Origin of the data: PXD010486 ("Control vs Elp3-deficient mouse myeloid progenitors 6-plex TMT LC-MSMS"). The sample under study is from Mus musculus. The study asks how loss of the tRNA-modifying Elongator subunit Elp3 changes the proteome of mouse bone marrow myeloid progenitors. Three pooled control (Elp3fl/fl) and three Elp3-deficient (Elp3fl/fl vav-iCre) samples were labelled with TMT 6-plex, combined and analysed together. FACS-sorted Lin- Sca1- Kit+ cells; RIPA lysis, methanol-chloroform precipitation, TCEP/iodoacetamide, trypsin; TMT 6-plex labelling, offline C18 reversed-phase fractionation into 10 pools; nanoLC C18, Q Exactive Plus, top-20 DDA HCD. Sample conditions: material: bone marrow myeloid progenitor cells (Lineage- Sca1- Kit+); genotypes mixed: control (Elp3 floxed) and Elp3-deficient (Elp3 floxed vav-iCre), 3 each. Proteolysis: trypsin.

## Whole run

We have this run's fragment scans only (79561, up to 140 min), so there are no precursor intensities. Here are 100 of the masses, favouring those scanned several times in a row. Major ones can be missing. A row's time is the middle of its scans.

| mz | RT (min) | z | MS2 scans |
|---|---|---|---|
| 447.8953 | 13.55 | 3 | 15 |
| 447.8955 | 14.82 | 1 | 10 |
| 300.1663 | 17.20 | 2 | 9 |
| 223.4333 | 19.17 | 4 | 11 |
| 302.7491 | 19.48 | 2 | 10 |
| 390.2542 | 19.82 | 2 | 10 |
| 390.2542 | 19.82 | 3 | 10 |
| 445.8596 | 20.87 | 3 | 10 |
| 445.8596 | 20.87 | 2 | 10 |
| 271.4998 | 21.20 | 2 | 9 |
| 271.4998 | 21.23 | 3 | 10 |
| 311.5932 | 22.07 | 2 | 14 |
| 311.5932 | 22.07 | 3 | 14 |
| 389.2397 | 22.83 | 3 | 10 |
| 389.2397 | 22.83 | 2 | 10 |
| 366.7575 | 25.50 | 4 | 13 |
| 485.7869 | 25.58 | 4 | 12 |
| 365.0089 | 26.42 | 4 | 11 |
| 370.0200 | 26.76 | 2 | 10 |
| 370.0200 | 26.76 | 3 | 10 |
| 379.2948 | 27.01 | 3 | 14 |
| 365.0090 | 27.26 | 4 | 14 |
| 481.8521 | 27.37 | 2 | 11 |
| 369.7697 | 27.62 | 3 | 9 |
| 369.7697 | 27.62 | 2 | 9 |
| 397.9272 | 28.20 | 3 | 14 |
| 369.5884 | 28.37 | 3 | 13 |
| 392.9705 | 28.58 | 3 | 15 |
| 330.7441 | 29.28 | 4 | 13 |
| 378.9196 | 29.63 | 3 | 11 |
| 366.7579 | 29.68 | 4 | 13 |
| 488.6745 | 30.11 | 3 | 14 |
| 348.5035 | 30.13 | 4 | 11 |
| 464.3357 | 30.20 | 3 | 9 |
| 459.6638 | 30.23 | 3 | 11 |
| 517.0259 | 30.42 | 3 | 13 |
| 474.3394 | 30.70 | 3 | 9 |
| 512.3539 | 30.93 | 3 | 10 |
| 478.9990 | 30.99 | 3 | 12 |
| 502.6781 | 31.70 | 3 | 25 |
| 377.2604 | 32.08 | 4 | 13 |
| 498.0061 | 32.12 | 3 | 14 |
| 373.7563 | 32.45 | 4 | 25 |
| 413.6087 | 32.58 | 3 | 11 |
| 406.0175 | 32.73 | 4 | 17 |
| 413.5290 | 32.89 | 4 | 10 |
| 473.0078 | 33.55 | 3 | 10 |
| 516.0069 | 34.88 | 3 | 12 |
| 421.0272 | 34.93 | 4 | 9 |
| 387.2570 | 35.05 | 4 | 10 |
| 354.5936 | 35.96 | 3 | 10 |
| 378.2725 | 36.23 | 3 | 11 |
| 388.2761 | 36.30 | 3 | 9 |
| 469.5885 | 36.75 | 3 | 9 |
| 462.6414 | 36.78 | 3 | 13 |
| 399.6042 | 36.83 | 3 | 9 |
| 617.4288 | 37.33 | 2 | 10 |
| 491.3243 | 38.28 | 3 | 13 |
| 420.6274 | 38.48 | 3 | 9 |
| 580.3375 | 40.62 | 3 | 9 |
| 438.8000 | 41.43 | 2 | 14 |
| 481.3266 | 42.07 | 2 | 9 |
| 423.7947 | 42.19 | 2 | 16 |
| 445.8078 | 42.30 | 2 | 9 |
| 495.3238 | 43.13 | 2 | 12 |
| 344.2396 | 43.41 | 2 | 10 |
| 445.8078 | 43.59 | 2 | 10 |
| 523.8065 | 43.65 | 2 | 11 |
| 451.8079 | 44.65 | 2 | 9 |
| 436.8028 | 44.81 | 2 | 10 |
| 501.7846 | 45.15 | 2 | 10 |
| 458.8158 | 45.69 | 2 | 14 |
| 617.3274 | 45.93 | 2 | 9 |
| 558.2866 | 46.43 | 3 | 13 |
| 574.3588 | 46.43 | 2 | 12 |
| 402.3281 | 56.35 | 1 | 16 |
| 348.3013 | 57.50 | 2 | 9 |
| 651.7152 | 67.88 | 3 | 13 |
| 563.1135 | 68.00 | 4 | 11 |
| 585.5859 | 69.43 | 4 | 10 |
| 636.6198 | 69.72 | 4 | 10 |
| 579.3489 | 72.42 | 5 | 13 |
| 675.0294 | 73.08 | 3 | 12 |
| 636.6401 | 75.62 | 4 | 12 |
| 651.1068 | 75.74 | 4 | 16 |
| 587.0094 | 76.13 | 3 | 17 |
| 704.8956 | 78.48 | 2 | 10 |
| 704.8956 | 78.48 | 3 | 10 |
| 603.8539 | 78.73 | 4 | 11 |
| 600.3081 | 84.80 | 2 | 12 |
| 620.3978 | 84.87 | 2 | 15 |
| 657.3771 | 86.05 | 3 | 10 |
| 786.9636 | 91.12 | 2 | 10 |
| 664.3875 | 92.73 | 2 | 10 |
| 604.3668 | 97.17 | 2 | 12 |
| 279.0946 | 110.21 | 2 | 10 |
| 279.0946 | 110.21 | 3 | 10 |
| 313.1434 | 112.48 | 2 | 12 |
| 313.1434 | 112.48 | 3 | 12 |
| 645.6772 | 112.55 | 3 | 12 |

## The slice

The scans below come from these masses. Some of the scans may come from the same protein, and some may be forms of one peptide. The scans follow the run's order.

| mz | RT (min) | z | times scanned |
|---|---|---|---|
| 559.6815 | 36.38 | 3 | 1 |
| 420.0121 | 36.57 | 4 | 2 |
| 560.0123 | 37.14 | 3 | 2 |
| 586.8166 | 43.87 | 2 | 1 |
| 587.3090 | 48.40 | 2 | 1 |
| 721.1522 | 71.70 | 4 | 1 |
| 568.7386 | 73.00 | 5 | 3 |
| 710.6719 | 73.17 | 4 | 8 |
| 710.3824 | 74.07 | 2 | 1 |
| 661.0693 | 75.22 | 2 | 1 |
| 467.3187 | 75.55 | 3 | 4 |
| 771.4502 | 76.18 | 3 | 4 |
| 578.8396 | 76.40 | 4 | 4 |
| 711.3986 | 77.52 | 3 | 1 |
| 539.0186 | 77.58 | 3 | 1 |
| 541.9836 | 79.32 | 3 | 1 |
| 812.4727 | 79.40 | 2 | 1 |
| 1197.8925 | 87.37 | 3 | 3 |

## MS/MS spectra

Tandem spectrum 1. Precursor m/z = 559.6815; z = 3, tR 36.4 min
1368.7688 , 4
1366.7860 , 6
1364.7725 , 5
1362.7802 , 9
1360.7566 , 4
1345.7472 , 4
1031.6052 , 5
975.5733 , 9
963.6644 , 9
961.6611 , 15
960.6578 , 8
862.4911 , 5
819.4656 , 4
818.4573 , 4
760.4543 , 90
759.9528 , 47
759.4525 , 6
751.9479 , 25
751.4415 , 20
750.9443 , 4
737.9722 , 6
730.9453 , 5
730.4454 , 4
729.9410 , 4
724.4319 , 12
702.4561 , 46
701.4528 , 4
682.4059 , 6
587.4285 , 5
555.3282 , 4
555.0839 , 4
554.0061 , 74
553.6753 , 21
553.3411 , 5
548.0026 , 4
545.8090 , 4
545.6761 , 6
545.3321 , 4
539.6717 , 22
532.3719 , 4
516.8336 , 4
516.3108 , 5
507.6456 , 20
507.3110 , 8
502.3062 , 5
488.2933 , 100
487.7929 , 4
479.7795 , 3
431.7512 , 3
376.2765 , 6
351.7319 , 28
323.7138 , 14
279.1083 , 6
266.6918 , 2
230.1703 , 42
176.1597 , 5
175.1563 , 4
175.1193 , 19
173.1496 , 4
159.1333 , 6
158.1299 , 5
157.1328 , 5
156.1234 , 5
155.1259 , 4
Fragment annotation: 175.12 -> y1, 532.37 -> y2, 266.69 -> y2++, 323.71 -> y3++, 862.49 -> y5, 431.75 -> y5++, 975.57 -> y6, 488.29 -> y6++, 545.81 -> y7++, 587.43 -> b1, 702.46 -> b2, 351.73 -> b2++, 1031.61 -> b5, 516.31 -> b5++, 479.78 -> y6-NH3++, 507.31 -> b5-H2O++, 553.68 -> prec-H2O+++, 554.01 -> prec-NH3+++, 230.17 -> whole tag
Best candidate: (tmt)-K(tmt)DISENK(tmt)R (prob. 0.98)

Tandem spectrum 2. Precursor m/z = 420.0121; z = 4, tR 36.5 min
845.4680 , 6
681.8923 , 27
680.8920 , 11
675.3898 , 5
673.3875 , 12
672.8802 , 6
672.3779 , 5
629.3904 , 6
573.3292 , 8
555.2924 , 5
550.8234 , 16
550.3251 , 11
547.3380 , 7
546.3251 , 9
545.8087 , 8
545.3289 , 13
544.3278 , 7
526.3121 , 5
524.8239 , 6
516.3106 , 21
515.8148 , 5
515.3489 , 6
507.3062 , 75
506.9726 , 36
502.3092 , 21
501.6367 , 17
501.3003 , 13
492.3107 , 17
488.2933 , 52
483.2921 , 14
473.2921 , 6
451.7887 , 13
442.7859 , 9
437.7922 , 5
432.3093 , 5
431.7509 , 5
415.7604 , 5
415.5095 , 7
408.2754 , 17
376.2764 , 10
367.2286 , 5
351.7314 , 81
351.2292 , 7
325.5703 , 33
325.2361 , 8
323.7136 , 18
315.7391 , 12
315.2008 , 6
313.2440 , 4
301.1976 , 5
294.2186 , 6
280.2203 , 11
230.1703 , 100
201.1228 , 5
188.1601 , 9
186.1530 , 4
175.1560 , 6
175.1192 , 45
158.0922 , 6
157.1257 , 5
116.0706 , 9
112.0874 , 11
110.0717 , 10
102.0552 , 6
Same neutral mass as scan 1, at another charge and at about the same time. Recurring here: that scan's b2++, b5++, y1, y3++, y5++, y6++ and y7++.
Fragment annotation: 175.12 -> y1, 323.71 -> y3++, 431.75 -> y5++, 488.29 -> y6++, 545.81 -> y7++, 294.22 -> b1++, 351.73 -> b2++, 408.28 -> b3++, 451.79 -> b4++, 516.31 -> b5++, 573.33 -> b6++, 158.09 -> y1-NH3, 515.35 -> y2-NH3, 629.39 -> y3-NH3, 315.20 -> y3-NH3++, 845.47 -> y5-NH3, 442.79 -> b4-H2O++, 507.31 -> b5-H2O++, 415.51 -> prec-H2O++++, 415.76 -> prec-NH3++++, 201.12 -> internal-IS, 102.06 -> immonium E, 112.09 -> immonium R-NH3, 230.17 -> whole tag
Best candidate: (tmt)-K(tmt)DISENK(tmt)R (prob. 0.99)

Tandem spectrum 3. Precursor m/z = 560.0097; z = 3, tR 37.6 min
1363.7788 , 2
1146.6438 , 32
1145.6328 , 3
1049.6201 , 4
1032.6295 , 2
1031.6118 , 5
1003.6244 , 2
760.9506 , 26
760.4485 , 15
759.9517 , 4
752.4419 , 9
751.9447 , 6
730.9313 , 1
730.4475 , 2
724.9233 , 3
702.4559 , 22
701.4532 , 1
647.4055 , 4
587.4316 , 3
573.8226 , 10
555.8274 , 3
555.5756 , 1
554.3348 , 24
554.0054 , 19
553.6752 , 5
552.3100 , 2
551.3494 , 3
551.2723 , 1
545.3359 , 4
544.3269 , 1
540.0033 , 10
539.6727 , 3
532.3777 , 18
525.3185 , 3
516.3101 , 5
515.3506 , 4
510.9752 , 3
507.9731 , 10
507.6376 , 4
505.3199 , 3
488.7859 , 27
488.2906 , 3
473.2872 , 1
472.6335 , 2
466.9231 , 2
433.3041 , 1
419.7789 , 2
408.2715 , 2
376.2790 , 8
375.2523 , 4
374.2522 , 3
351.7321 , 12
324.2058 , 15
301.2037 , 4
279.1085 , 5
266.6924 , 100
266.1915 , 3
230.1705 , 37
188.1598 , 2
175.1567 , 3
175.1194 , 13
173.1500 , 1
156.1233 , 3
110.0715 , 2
Against scan 1, this peptide measures about 0.98 Da heavier. Recurring here: scan 1's b1, b2, b2++, b5, b5++, y1, y2 and y2++. Shifted by that mass, divided by the ion's charge: scan 1's y3++ to 324.21, y6++ to 488.79.
Fragment annotation: 175.12 -> y1, 532.38 -> y2, 266.69 -> y2++, 647.41 -> y3, 324.21 -> y3++, 488.79 -> y6++, 587.43 -> b1, 702.46 -> b2, 351.73 -> b2++, 408.27 -> b3++, 1031.61 -> b5, 516.31 -> b5++, 1146.64 -> b6, 573.82 -> b6++, 515.35 -> y2-NH3, 1003.62 -> a5, 554.01 -> prec-H2O+++, 554.33 -> prec-NH3+++, 230.17 -> whole tag
Best candidate: (tmt)-K(tmt)DISEN(deam)K(tmt)R (prob. 0.95)

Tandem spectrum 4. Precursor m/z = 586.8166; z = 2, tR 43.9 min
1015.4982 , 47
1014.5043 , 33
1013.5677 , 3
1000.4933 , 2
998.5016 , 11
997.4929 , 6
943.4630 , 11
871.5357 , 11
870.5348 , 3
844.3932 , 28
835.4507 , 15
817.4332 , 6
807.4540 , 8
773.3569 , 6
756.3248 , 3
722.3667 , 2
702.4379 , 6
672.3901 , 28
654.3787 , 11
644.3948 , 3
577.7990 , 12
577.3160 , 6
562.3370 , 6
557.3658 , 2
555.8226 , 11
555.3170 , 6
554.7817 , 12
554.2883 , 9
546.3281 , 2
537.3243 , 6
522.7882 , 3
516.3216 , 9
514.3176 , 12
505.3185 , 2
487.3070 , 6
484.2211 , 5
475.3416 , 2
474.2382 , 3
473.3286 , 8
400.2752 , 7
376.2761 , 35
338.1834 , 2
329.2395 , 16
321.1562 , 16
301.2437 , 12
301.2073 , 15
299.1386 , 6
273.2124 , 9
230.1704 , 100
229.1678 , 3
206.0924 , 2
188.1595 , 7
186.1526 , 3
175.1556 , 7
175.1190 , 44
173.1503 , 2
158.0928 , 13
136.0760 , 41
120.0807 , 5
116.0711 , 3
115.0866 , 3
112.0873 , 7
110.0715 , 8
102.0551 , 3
Fragment annotation: 175.12 -> y1, 338.18 -> y2, 773.36 -> y6, 844.39 -> y7, 329.24 -> b1, 400.28 -> b2, 514.32 -> b3, 672.39 -> b5, 835.45 -> b6, 158.09 -> y1-NH3, 321.16 -> y2-NH3, 484.22 -> y3-NH3, 756.32 -> y6-NH3, 654.38 -> b5-H2O, 817.43 -> b6-H2O, 301.24 -> a1, 644.39 -> a5, 807.45 -> a6, 112.09 -> immonium R-NH3, 136.08 -> immonium Y, 230.17 -> whole tag
Best candidate: (tmt)-VANASYYR (prob. 0.99)

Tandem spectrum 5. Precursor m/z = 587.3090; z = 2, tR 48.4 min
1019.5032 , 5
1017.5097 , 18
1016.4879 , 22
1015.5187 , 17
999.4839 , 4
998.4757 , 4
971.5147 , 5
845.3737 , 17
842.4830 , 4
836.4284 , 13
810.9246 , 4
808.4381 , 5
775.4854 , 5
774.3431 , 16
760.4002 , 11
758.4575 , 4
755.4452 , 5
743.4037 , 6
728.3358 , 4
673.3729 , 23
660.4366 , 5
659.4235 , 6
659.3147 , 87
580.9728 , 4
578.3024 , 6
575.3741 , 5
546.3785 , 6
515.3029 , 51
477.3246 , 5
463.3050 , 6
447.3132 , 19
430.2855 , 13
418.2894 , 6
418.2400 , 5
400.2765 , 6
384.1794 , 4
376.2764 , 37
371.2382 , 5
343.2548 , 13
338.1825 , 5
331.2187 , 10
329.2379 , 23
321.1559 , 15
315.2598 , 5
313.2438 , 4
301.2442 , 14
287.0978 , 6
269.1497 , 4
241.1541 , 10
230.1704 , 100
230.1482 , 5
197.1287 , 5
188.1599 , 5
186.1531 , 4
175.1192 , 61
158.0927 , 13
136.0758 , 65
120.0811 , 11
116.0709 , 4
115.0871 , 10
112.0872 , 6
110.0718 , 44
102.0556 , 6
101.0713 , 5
Compared with scan 4, the neutral mass is about 0.98 Da heavier. Shared peaks include scan 4's b1, b2, y1 and y2. Shifted by that mass: that scan's b3 to 515.30, b5 to 673.37, b6 to 836.43, y6 to 774.34, y7 to 845.37.
Fragment annotation: 175.12 -> y1, 338.18 -> y2, 659.31 -> y5, 774.34 -> y6, 845.37 -> y7, 329.24 -> b1, 400.28 -> b2, 515.30 -> b3, 673.37 -> b5, 836.43 -> b6, 158.09 -> y1-NH3, 321.16 -> y2-NH3, 301.24 -> a1, 808.44 -> a6, 578.30 -> prec-H2O++, 112.09 -> immonium R-NH3, 136.08 -> immonium Y, 230.17 -> whole tag
Best candidate: (tmt)-VAN(deam)ASYYR (prob. 0.99)

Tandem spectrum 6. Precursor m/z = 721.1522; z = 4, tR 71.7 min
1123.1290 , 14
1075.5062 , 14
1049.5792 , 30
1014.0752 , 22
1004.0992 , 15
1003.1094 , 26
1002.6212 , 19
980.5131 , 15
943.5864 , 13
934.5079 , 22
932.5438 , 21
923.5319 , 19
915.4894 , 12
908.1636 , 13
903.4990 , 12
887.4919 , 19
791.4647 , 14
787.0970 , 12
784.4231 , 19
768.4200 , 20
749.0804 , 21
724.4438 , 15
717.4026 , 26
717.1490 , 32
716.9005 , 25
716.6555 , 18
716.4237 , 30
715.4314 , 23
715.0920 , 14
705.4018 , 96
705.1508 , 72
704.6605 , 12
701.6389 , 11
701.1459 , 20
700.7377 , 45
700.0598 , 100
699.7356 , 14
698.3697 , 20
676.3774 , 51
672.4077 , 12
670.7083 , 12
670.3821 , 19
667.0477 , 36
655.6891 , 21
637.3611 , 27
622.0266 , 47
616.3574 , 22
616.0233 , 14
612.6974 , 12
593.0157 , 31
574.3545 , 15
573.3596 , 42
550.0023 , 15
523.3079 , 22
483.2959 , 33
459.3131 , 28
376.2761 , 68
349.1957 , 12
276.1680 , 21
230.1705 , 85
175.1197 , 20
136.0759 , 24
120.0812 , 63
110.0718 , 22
Fragment annotation: 376.28 -> y1, 523.31 -> y2, 637.36 -> y3, 784.42 -> y4, 724.44 -> b7++, 483.30 -> b7+++, 550.00 -> b9+++, 593.02 -> b10+++, 932.54 -> b11++, 622.03 -> b11+++, 1014.08 -> b12++, 676.38 -> b12+++, 1049.58 -> b13++, 700.06 -> b13+++, 1123.13 -> b14++, 749.08 -> b14+++, 787.10 -> b15+++, 459.31 -> y2-CH4SO, 573.36 -> y3-CH4SO, 791.46 -> y5-CH4SO, 715.43 -> b7-H2O++, 923.53 -> b11-H2O++, 705.15 -> prec-CH4SO++++, 716.66 -> prec-H2O++++, 716.90 -> prec-NH3++++, 120.08 -> immonium F, 136.08 -> immonium Y, 230.17 -> whole tag, 705.40 -> prec-CH4SO++++ M+1, 717.15 -> prec-NH3++++ M+1, 717.40 -> prec-NH3++++ M+2
Best candidate: (tmt)-DK(tmt)VSSK(tmt)N(deam)SLESYAFNM(ox)K(tmt) (prob. 0.90)

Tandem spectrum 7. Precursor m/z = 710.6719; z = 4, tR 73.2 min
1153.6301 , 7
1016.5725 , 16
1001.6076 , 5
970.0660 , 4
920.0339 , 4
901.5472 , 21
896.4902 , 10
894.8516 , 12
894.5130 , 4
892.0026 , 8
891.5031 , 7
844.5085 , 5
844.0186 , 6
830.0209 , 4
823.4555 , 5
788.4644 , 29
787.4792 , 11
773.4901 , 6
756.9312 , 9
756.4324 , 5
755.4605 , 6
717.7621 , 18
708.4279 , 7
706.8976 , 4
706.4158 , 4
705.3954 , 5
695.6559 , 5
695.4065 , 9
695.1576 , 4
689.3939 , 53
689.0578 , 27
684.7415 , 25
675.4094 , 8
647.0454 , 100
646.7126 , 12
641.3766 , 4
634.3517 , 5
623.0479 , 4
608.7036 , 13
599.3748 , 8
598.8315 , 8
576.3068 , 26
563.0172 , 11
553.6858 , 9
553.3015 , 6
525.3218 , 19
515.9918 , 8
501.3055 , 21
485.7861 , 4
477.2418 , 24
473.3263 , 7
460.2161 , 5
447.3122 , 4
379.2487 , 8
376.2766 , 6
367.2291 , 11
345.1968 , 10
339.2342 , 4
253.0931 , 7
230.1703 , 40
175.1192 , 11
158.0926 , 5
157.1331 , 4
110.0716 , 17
Fragment annotation: 175.12 -> y1, 477.24 -> y5, 576.31 -> y6, 689.39 -> y7, 788.46 -> y8, 901.55 -> y9, 1016.57 -> y10, 1153.63 -> y11, 920.03 -> y15++, 345.20 -> b1, 773.49 -> b3, 1001.61 -> b5, 501.31 -> b5++, 787.48 -> b8++, 525.32 -> b8+++, 844.02 -> b9++, 563.02 -> b9+++, 608.70 -> b10+++, 970.07 -> b11++, 647.05 -> b11+++, 684.74 -> b12+++, 717.76 -> b13+++, 755.46 -> b14+++, 158.09 -> y1-NH3, 460.22 -> y5-NH3, 706.42 -> prec-NH3++++, 253.09 -> internal-HD, 110.07 -> immonium H, 230.17 -> whole tag
Best candidate: (tmt)-DAK(tmt)LDK(tmt)SQIHDIVLVGGSTR (prob. 0.99)

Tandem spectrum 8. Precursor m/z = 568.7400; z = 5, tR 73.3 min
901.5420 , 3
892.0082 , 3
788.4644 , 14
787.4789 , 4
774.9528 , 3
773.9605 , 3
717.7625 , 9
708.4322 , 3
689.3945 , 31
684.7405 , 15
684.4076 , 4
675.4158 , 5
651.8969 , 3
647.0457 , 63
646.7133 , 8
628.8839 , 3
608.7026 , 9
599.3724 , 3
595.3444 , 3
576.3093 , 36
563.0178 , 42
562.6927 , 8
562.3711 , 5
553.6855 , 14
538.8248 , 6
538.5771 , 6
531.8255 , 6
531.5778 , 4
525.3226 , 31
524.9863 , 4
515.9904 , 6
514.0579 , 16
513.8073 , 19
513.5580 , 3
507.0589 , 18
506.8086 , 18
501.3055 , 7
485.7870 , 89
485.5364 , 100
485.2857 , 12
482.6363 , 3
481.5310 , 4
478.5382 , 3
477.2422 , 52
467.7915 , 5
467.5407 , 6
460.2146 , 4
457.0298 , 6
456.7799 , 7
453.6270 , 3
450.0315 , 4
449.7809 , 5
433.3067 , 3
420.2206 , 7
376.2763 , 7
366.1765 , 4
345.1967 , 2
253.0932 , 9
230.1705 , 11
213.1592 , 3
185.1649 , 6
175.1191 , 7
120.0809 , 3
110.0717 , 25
The same neutral mass as scan 7, at another charge and at about the same time. Shared peaks include scan 7's b12+++, b13+++, y1, y5, y6, y7, y8 and y9.
Fragment annotation: 175.12 -> y1, 420.22 -> y4, 477.24 -> y5, 576.31 -> y6, 689.39 -> y7, 788.46 -> y8, 901.54 -> y9, 345.20 -> b1, 501.31 -> b5++, 453.63 -> b6+++, 482.64 -> b7+++, 787.48 -> b8++, 525.32 -> b8+++, 563.02 -> b9+++, 608.70 -> b10+++, 647.05 -> b11+++, 684.74 -> b12+++, 717.76 -> b13+++, 460.21 -> y5-NH3, 185.16 -> internal-IV-CO, 213.16 -> internal-IV, 253.09 -> internal-HD, 366.18 -> internal-IHD, 110.07 -> immonium H, 230.17 -> whole tag
Best candidate: (tmt)-DAK(tmt)LDK(tmt)SQIHDIVLVGGSTR (prob. 0.99)

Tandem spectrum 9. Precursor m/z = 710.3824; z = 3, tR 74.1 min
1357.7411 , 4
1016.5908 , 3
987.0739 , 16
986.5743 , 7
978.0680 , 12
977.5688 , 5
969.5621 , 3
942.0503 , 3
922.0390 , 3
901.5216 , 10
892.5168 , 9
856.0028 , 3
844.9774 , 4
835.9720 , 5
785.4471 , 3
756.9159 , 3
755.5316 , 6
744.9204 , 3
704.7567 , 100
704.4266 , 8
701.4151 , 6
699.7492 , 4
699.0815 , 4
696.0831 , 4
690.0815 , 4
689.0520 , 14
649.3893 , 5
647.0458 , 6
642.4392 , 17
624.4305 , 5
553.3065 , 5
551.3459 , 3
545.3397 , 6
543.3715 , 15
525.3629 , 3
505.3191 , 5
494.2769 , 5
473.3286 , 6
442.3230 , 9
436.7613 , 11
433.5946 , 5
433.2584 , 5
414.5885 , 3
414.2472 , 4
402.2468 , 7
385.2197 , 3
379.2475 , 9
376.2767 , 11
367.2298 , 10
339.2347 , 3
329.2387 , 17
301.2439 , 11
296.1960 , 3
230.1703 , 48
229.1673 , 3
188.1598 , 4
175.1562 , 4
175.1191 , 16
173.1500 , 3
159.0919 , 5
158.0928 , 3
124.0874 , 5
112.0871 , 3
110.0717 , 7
Fragment annotation: 376.28 -> y1, 473.33 -> y2, 379.25 -> y5++, 436.76 -> y6++, 494.28 -> y7++, 367.23 -> b1, 553.31 -> b2, 339.23 -> a1, 689.05 -> prec-CH4SO+++, 110.07 -> immonium H, 112.09 -> immonium R-NH3, 159.09 -> immonium W, 230.17 -> whole tag
Best candidate: (tmt)-HWPFM(ox)VVN(deam)DAGRPK(tmt) (prob. 0.40); alternatively (tmt)-HWP(ox)FMVVN(deam)DAGRPK(tmt) (prob. 0.05)
The doubt is over which residue is modified.

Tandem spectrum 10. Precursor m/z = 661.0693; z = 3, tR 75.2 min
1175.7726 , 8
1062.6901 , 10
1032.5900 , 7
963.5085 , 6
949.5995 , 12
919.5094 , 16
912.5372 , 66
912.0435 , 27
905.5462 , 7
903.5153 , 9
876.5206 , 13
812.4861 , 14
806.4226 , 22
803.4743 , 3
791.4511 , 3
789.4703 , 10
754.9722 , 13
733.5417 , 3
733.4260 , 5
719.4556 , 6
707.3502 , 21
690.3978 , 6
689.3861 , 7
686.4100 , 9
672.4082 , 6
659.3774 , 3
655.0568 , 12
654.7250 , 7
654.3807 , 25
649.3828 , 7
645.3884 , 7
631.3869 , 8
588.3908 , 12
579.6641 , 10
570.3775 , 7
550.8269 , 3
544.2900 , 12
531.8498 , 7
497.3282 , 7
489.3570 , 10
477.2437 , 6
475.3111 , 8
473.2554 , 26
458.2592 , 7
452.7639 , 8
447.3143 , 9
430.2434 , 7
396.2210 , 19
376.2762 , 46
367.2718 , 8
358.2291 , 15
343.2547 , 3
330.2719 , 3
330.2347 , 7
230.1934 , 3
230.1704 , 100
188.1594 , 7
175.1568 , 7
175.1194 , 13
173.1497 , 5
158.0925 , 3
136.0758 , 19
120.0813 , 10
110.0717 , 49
Fragment annotation: 376.28 -> y1, 733.54 -> y2, 367.27 -> y2++, 949.60 -> y4, 475.31 -> y4++, 1062.69 -> y5, 531.85 -> y5++, 1175.77 -> y6, 588.39 -> y6++, 719.46 -> y8++, 754.97 -> y9++, 812.49 -> y10++, 358.23 -> b1, 473.26 -> b2, 544.29 -> b3, 707.35 -> b4, 806.42 -> b5, 919.51 -> b6, 1032.59 -> b7, 803.47 -> b10++, 330.23 -> a1, 655.06 -> prec-H2O+++, 136.08 -> immonium Y, 230.17 -> whole tag
Best candidate: (tmt)-QDAYVLLSEK(tmt)K(tmt) (prob. 0.99)

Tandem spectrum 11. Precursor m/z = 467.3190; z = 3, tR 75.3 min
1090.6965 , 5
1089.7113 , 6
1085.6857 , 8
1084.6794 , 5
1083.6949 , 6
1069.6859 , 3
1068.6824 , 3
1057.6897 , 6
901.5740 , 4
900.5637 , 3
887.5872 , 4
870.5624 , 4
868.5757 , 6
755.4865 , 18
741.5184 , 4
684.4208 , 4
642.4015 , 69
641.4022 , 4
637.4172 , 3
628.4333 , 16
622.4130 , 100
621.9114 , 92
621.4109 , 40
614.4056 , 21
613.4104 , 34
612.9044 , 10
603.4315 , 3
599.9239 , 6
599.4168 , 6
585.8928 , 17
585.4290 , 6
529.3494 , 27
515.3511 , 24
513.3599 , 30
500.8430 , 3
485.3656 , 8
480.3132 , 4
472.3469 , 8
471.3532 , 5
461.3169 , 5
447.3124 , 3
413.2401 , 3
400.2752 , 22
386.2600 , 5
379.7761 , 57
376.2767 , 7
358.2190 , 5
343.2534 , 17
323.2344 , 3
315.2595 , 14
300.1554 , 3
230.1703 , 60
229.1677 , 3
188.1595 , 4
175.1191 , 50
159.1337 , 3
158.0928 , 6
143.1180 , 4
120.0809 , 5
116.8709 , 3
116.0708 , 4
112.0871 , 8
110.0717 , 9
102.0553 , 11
Fragment annotation: 175.12 -> y1, 323.23 -> y3++, 379.78 -> y4++, 887.59 -> y5, 500.84 -> y6++, 1057.69 -> y7, 529.35 -> y7++, 343.25 -> b1, 400.28 -> b2, 513.36 -> b3, 642.40 -> b4, 755.49 -> b5, 868.58 -> b6, 158.09 -> y1-NH3, 515.35 -> y2-NH3, 628.43 -> y3-NH3, 741.52 -> y4-NH3, 870.56 -> y5-NH3, 315.26 -> a1, 485.37 -> a3, 614.41 -> a4, 461.32 -> prec-H2O+++, 300.16 -> internal-GIE, 413.24 -> internal-GIEI, 102.06 -> immonium E, 112.09 -> immonium R-NH3, 230.17 -> whole tag
Best candidate: (tmt)-IGIEIIK(tmt)R (prob. 0.99)

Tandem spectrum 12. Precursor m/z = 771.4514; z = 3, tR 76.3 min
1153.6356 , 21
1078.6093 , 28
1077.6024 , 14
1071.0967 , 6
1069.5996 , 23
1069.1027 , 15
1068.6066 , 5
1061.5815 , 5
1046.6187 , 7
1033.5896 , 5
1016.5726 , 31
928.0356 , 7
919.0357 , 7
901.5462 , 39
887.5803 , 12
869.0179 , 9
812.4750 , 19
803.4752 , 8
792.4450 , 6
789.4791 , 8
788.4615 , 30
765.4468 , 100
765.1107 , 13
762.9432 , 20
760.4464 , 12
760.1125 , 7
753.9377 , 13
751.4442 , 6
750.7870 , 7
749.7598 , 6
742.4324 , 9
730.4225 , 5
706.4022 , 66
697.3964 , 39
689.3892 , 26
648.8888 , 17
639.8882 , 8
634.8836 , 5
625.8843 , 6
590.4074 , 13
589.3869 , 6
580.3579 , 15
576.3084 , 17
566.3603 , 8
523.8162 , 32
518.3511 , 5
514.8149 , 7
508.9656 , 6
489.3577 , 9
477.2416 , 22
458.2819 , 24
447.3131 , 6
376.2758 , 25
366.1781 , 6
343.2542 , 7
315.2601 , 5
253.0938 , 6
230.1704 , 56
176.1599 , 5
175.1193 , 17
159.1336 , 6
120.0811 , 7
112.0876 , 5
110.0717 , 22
Fragment annotation: no ion series assigned
Best candidate: unidentified

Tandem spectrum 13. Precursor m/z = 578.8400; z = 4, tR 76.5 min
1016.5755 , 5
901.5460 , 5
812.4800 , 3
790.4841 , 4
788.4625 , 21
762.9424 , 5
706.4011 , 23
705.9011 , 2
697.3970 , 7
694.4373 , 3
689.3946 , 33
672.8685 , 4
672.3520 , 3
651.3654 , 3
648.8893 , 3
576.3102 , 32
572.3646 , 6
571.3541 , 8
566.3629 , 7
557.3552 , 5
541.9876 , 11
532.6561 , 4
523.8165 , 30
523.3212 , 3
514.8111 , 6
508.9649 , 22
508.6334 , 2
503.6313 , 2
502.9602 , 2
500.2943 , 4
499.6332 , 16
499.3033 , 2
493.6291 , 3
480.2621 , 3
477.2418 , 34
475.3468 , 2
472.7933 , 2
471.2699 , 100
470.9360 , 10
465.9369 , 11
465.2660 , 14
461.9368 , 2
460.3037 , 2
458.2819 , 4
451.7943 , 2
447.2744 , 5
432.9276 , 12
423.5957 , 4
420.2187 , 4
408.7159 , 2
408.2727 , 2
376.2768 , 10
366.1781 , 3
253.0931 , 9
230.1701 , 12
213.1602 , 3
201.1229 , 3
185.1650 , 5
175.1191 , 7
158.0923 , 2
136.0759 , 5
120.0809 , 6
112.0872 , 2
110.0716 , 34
Relative to scan 7, the neutral mass is about 527.33 Da lighter. Shared peaks include scan 7's y1, y5, y6, y7, y8, y9 and y10. Shifted by that mass, divided by the ion's charge: scan 7's b10+++ to 432.93 (b7+++ here), b11++ to 706.40 (b8++ here), b11+++ to 471.27 (b8+++ here), b12+++ to 508.96 (b9+++ here), b13+++ to 541.99 (b10+++ here).
Fragment annotation: 175.12 -> y1, 420.22 -> y4, 477.24 -> y5, 576.31 -> y6, 689.39 -> y7, 788.46 -> y8, 901.55 -> y9, 1016.58 -> y10, 458.28 -> b2, 408.27 -> b3++, 451.79 -> b4++, 572.36 -> b6++, 648.89 -> b7++, 432.93 -> b7+++, 706.40 -> b8++, 471.27 -> b8+++, 762.94 -> b9++, 508.96 -> b9+++, 812.48 -> b10++, 541.99 -> b10+++, 158.09 -> y1-NH3, 697.40 -> b8-H2O++, 185.17 -> internal-IV-CO, 213.16 -> internal-IV, 110.07 -> immonium H, 112.09 -> immonium R-NH3, 230.17 -> whole tag
Best candidate: (tmt)-LDK(tmt)SQIH(ox)DIVLVGGSTR (prob. 0.70)

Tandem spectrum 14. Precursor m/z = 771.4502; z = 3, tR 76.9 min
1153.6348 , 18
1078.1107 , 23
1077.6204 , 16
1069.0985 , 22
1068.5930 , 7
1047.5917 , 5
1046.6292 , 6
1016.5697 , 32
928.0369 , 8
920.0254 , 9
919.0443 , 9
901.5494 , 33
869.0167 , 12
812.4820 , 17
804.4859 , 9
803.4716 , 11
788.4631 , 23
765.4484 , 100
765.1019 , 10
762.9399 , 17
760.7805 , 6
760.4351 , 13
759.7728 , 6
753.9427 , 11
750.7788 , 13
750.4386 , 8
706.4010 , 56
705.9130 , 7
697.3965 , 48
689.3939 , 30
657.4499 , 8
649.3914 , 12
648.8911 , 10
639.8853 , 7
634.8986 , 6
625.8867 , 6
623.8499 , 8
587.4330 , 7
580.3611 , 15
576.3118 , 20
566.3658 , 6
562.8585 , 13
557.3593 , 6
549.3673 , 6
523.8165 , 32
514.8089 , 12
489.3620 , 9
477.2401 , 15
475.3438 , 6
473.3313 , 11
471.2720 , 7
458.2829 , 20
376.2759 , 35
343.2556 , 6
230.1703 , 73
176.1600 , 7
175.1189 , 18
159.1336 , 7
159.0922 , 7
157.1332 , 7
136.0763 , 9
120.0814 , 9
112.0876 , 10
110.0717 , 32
Fragment annotation: no ion series assigned
Best candidate: unidentified

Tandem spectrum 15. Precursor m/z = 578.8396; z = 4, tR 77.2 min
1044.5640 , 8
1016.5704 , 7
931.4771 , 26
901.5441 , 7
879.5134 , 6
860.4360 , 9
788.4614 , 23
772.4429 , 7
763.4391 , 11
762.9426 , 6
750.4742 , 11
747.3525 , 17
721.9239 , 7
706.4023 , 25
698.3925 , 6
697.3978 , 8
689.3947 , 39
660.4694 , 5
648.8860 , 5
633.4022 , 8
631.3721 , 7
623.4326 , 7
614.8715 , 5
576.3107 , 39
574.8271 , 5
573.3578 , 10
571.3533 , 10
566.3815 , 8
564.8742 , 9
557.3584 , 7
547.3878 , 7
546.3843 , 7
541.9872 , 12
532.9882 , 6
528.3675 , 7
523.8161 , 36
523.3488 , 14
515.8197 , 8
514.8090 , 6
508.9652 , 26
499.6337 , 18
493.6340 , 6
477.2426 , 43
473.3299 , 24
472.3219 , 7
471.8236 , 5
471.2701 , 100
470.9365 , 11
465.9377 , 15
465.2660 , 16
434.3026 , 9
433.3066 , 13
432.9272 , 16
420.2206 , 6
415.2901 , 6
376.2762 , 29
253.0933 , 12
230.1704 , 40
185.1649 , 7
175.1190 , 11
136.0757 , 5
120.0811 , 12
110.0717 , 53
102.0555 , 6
Relative to scan 7, this peptide measures about 527.33 Da lighter. The peaks in common include that scan's y1, y5, y6, y7, y8, y9 and y10. Moved by the same mass, divided by the ion's charge: that scan's b10+++ to 432.93 (b7+++ here), b11++ to 706.40 (b8++ here), b11+++ to 471.27 (b8+++ here), b12+++ to 508.97 (b9+++ here), b13+++ to 541.99 (b10+++ here).
Fragment annotation: 175.12 -> y1, 420.22 -> y4, 477.24 -> y5, 576.31 -> y6, 689.39 -> y7, 788.46 -> y8, 901.54 -> y9, 1016.57 -> y10, 515.82 -> b5++, 648.89 -> b7++, 432.93 -> b7+++, 706.40 -> b8++, 471.27 -> b8+++, 762.94 -> b9++, 508.97 -> b9+++, 541.99 -> b10+++, 697.40 -> b8-H2O++, 573.36 -> internal-K(tmt)SQ, 110.07 -> immonium H, 230.17 -> whole tag
Best candidate: (tmt)-LDK(tmt)SQIH(ox)DIVLVGGSTR (prob. 0.60)

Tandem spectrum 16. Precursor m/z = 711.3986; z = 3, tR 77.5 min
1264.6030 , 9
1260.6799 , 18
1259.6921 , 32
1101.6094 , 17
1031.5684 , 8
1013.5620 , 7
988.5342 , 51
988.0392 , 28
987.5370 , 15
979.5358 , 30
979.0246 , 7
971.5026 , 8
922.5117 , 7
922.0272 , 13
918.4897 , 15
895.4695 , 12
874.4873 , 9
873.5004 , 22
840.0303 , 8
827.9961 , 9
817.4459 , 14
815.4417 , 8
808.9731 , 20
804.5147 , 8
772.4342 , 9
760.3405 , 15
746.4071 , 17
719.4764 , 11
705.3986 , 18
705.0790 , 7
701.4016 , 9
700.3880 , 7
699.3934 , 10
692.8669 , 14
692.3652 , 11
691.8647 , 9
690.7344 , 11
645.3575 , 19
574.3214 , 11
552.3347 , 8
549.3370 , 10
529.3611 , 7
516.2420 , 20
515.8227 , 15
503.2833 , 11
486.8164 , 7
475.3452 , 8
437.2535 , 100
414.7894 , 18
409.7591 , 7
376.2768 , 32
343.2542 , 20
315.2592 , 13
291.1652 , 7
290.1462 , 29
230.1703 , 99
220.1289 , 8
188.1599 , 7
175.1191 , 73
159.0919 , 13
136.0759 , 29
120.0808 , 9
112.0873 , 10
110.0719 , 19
Fragment annotation: 175.12 -> y1, 290.15 -> y2, 516.24 -> y4, 873.50 -> y5, 437.25 -> y5++, 988.53 -> y6, 1101.61 -> y7, 895.47 -> y14++, 343.25 -> b1, 503.28 -> b2, 574.32 -> b3, 645.36 -> b4, 746.41 -> b5, 817.45 -> b6, 918.49 -> b7, 1031.57 -> b8, 1259.69 -> b10, 808.97 -> b11++, 922.03 -> b13++, 979.54 -> b14++, 971.50 -> y6-NH3, 1013.56 -> b8-H2O, 315.26 -> a1, 705.40 -> prec-H2O+++, 112.09 -> immonium R-NH3, 230.17 -> whole tag
Best candidate: (tmt)-LC(cam)AATATILDK(tmt)PEDR (prob. 0.99)

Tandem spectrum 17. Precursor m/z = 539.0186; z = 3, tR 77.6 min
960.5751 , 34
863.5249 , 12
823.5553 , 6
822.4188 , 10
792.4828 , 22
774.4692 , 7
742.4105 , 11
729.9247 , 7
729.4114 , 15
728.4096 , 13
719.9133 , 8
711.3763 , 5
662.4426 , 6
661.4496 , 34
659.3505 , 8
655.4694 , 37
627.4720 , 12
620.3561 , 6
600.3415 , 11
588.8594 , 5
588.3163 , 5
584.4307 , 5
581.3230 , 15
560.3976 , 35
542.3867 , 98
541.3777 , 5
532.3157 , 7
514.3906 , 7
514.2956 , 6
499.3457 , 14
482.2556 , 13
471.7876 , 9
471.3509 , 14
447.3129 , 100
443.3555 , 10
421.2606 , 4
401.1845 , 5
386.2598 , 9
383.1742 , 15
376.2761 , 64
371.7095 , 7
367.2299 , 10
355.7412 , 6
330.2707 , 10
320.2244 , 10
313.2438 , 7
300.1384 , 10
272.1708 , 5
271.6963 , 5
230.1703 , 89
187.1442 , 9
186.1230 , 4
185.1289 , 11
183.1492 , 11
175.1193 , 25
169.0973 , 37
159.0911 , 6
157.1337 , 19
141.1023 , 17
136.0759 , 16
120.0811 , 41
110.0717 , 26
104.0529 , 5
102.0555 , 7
Fragment annotation: 376.28 -> y1, 447.31 -> y2, 560.40 -> y3, 661.45 -> y4, 792.48 -> y5, 863.52 -> y6, 960.58 -> y7, 185.13 -> b2, 542.39 -> b3, 271.70 -> b3++, 655.47 -> b4, 823.56 -> b6, 774.47 -> y5-H2O, 471.79 -> y7-H2O++, 157.13 -> a2, 514.39 -> a3, 627.47 -> a4, 141.10 -> internal-PA-CO, 169.10 -> internal-PA, 300.14 -> internal-PAM, 401.18 -> internal-PAMT, 443.36 -> internal-LK(tmt)-CO, 471.35 -> internal-LK(tmt), 584.43 -> internal-LK(tmt)I, 104.05 -> immonium M, 230.17 -> whole tag
Best candidate: ALK(tmt)IPAMTIAK(tmt) (prob. 0.99)

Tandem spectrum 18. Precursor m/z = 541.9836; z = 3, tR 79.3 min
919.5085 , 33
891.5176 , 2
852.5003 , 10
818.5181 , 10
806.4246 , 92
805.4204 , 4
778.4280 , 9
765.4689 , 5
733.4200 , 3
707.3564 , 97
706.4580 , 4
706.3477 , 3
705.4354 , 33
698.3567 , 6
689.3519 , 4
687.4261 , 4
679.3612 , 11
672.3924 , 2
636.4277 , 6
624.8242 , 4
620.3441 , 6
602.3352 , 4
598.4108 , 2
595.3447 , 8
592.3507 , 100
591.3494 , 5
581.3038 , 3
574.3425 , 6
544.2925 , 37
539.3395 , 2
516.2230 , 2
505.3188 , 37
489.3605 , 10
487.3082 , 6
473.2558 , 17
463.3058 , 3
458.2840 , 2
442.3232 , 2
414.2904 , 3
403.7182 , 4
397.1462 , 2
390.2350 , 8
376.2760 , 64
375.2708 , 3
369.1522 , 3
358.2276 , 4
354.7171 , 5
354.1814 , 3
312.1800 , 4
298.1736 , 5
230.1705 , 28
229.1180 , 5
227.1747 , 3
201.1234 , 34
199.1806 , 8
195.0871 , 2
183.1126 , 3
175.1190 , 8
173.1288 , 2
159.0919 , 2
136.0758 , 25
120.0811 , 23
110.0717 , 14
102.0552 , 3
Compared with scan 10, this peptide measures about 357.26 Da lighter. Shared peaks include that scan's b1, b2, b3, b4, b5, b6 and y1. Shifted by that mass: that scan's y4 to 592.35 (y3 here), y5 to 705.44 (y4 here), y6 to 818.52 (y5 here).
Fragment annotation: 376.28 -> y1, 505.32 -> y2, 592.35 -> y3, 705.44 -> y4, 818.52 -> y5, 358.23 -> b1, 473.26 -> b2, 544.29 -> b3, 707.36 -> b4, 806.42 -> b5, 919.51 -> b6, 487.31 -> y2-H2O, 574.34 -> y3-H2O, 687.43 -> y4-H2O, 689.35 -> b4-H2O, 679.36 -> a4, 778.43 -> a5, 891.52 -> a6, 173.13 -> internal-LS-CO, 183.11 -> internal-LS-H2O, 199.18 -> internal-LL-CO, 201.12 -> internal-LS, 227.17 -> internal-LL, 102.06 -> immonium E, 136.08 -> immonium Y, 230.17 -> whole tag
Best candidate: (tmt)-QDAYVLLSEK(tmt) (prob. 0.99)

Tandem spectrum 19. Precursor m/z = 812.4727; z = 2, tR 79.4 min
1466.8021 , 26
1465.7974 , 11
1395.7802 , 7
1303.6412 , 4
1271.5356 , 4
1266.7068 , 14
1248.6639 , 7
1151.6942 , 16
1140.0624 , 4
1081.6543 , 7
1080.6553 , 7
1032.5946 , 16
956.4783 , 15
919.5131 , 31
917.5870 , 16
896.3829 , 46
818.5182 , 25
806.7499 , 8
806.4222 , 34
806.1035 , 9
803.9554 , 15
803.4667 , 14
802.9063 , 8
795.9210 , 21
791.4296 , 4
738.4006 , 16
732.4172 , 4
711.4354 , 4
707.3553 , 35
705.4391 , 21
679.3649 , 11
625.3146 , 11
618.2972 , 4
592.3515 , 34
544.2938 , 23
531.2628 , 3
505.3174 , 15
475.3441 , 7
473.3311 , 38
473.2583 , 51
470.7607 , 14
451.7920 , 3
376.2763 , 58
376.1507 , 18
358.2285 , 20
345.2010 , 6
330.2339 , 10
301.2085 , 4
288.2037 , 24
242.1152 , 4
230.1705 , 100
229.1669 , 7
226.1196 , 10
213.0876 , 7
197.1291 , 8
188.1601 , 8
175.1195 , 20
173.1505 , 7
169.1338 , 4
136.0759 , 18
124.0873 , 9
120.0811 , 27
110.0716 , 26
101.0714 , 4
The same neutral mass as scan 18, at another charge and at about the same time. Recurring here: scan 18's b4, b5, b6, y1, y2, y3, y4 and y5.
Fragment annotation: 376.28 -> y1, 505.32 -> y2, 592.35 -> y3, 705.44 -> y4, 818.52 -> y5, 917.59 -> y6, 1080.66 -> y7, 1151.69 -> y8, 1266.71 -> y9, 358.23 -> b1, 473.26 -> b2, 544.29 -> b3, 707.36 -> b4, 806.42 -> b5, 919.51 -> b6, 1032.59 -> b7, 1248.66 -> b9, 330.23 -> a1, 679.36 -> a4, 803.47 -> prec-H2O++, 803.96 -> prec-NH3++, 101.07 -> immonium Q, 136.08 -> immonium Y, 230.17 -> whole tag, 1081.65 -> y7 M+1
Best candidate: (tmt)-QDAYVLLSEK(tmt) (prob. 0.99)

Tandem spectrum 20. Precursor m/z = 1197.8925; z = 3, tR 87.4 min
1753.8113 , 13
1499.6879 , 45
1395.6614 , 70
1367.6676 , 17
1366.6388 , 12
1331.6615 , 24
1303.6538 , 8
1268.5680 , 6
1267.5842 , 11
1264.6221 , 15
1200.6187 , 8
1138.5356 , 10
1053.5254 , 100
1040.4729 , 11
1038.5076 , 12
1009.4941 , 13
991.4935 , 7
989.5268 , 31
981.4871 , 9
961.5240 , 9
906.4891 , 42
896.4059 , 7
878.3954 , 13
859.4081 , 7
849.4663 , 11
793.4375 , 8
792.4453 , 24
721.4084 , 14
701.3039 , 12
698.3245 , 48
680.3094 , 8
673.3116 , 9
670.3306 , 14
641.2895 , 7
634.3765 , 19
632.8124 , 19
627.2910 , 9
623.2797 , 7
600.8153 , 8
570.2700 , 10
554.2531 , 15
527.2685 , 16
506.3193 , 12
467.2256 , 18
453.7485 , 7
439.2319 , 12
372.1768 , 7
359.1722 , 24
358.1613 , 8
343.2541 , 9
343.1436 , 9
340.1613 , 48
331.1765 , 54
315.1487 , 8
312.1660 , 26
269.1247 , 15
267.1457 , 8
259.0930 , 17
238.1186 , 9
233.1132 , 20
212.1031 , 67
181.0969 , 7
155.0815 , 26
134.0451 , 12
Fragment annotation: 134.05 -> y1, 233.11 -> y2, 859.41 -> y8, 1499.69 -> y16, 343.25 -> b1, 506.32 -> b2, 634.38 -> b3, 721.41 -> b4, 792.45 -> b5, 849.47 -> b6, 906.49 -> b7, 1053.53 -> b8, 1264.62 -> b11, 1395.66 -> b12, 1753.81 -> b16, 989.53 -> b8-CH4SO, 1200.62 -> b11-CH4SO, 1331.66 -> b12-CH4SO, 1367.67 -> a12, 212.10 -> internal-PGG, 269.12 -> internal-PGGG, 340.16 -> internal-PGGGA, 343.14 -> internal-PGGM, 358.16 -> internal-EEV, 359.17 -> internal-PGGF, 372.18 -> internal-IEE, 467.23 -> internal-PPSGGA
Best candidate: (tmt)-LYQSAGGM(ox)PGGMPGGFPGGGAPPSGGASSGPTIEEVD (prob. 0.90)

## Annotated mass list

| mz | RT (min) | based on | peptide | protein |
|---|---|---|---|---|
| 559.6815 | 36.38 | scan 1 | (tmt)-K(tmt)DISENK(tmt)R | Hspa8 |
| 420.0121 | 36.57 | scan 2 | (tmt)-K(tmt)DISENK(tmt)R | Hspa8 |
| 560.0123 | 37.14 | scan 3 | (tmt)-K(tmt)DISEN(deam)K(tmt)R | Hspa8 |
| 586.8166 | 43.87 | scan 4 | (tmt)-VANASYYR | U2surp |
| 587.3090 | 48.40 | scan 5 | (tmt)-VAN(deam)ASYYR | U2surp |
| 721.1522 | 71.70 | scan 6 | (tmt)-DK(tmt)VSSK(tmt)N(deam)SLESYAFNM(ox)K(tmt) | Hspa8 |
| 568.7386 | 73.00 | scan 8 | (tmt)-DAK(tmt)LDK(tmt)SQIHDIVLVGGSTR | Hspa8 |
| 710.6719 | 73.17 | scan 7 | (tmt)-DAK(tmt)LDK(tmt)SQIHDIVLVGGSTR | Hspa8 |
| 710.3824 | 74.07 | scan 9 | (tmt)-HWPFM(ox)VVN(deam)DAGRPK(tmt) (only a guess) | Hspa8, if the peptide is right |
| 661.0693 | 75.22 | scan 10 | (tmt)-QDAYVLLSEK(tmt)K(tmt) | Hspd1 |
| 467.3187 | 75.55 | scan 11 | (tmt)-IGIEIIK(tmt)R | Hspd1 |
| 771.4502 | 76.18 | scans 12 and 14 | unknown | - |
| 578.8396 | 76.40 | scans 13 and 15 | (tmt)-LDK(tmt)SQIH(ox)DIVLVGGSTR (uncertain) | Hspa8, if the peptide is right |
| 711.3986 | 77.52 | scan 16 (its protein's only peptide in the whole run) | (tmt)-LC(cam)AATATILDK(tmt)PEDR | Ddt (rests on one peptide) |
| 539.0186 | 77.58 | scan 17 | ALK(tmt)IPAMTIAK(tmt) | Hspd1 |
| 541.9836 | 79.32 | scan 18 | (tmt)-QDAYVLLSEK(tmt) | Hspd1 |
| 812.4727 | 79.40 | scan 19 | (tmt)-QDAYVLLSEK(tmt) | Hspd1 |
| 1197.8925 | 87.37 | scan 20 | (tmt)-LYQSAGGM(ox)PGGMPGGFPGGGAPPSGGASSGPTIEEVD | Hspa8 |

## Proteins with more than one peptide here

- Scans 1, 2, 3, 6, 7, 8 and 20: 4 peptides of Heat shock cognate 71 kDa protein (Hspa8, P63017). These scans cover residues 251-258, 323-342, 534-550 and 610-646 of its 646 residues. Scans 9, 13 and 15 may belong here too.
- Scans 10, 11, 17, 18 and 19: 4 peptides of 60 kDa heat shock protein, mitochondrial (Hspd1, P63038). These scans cover residues 240-250 and 463-481 of its 573 residues.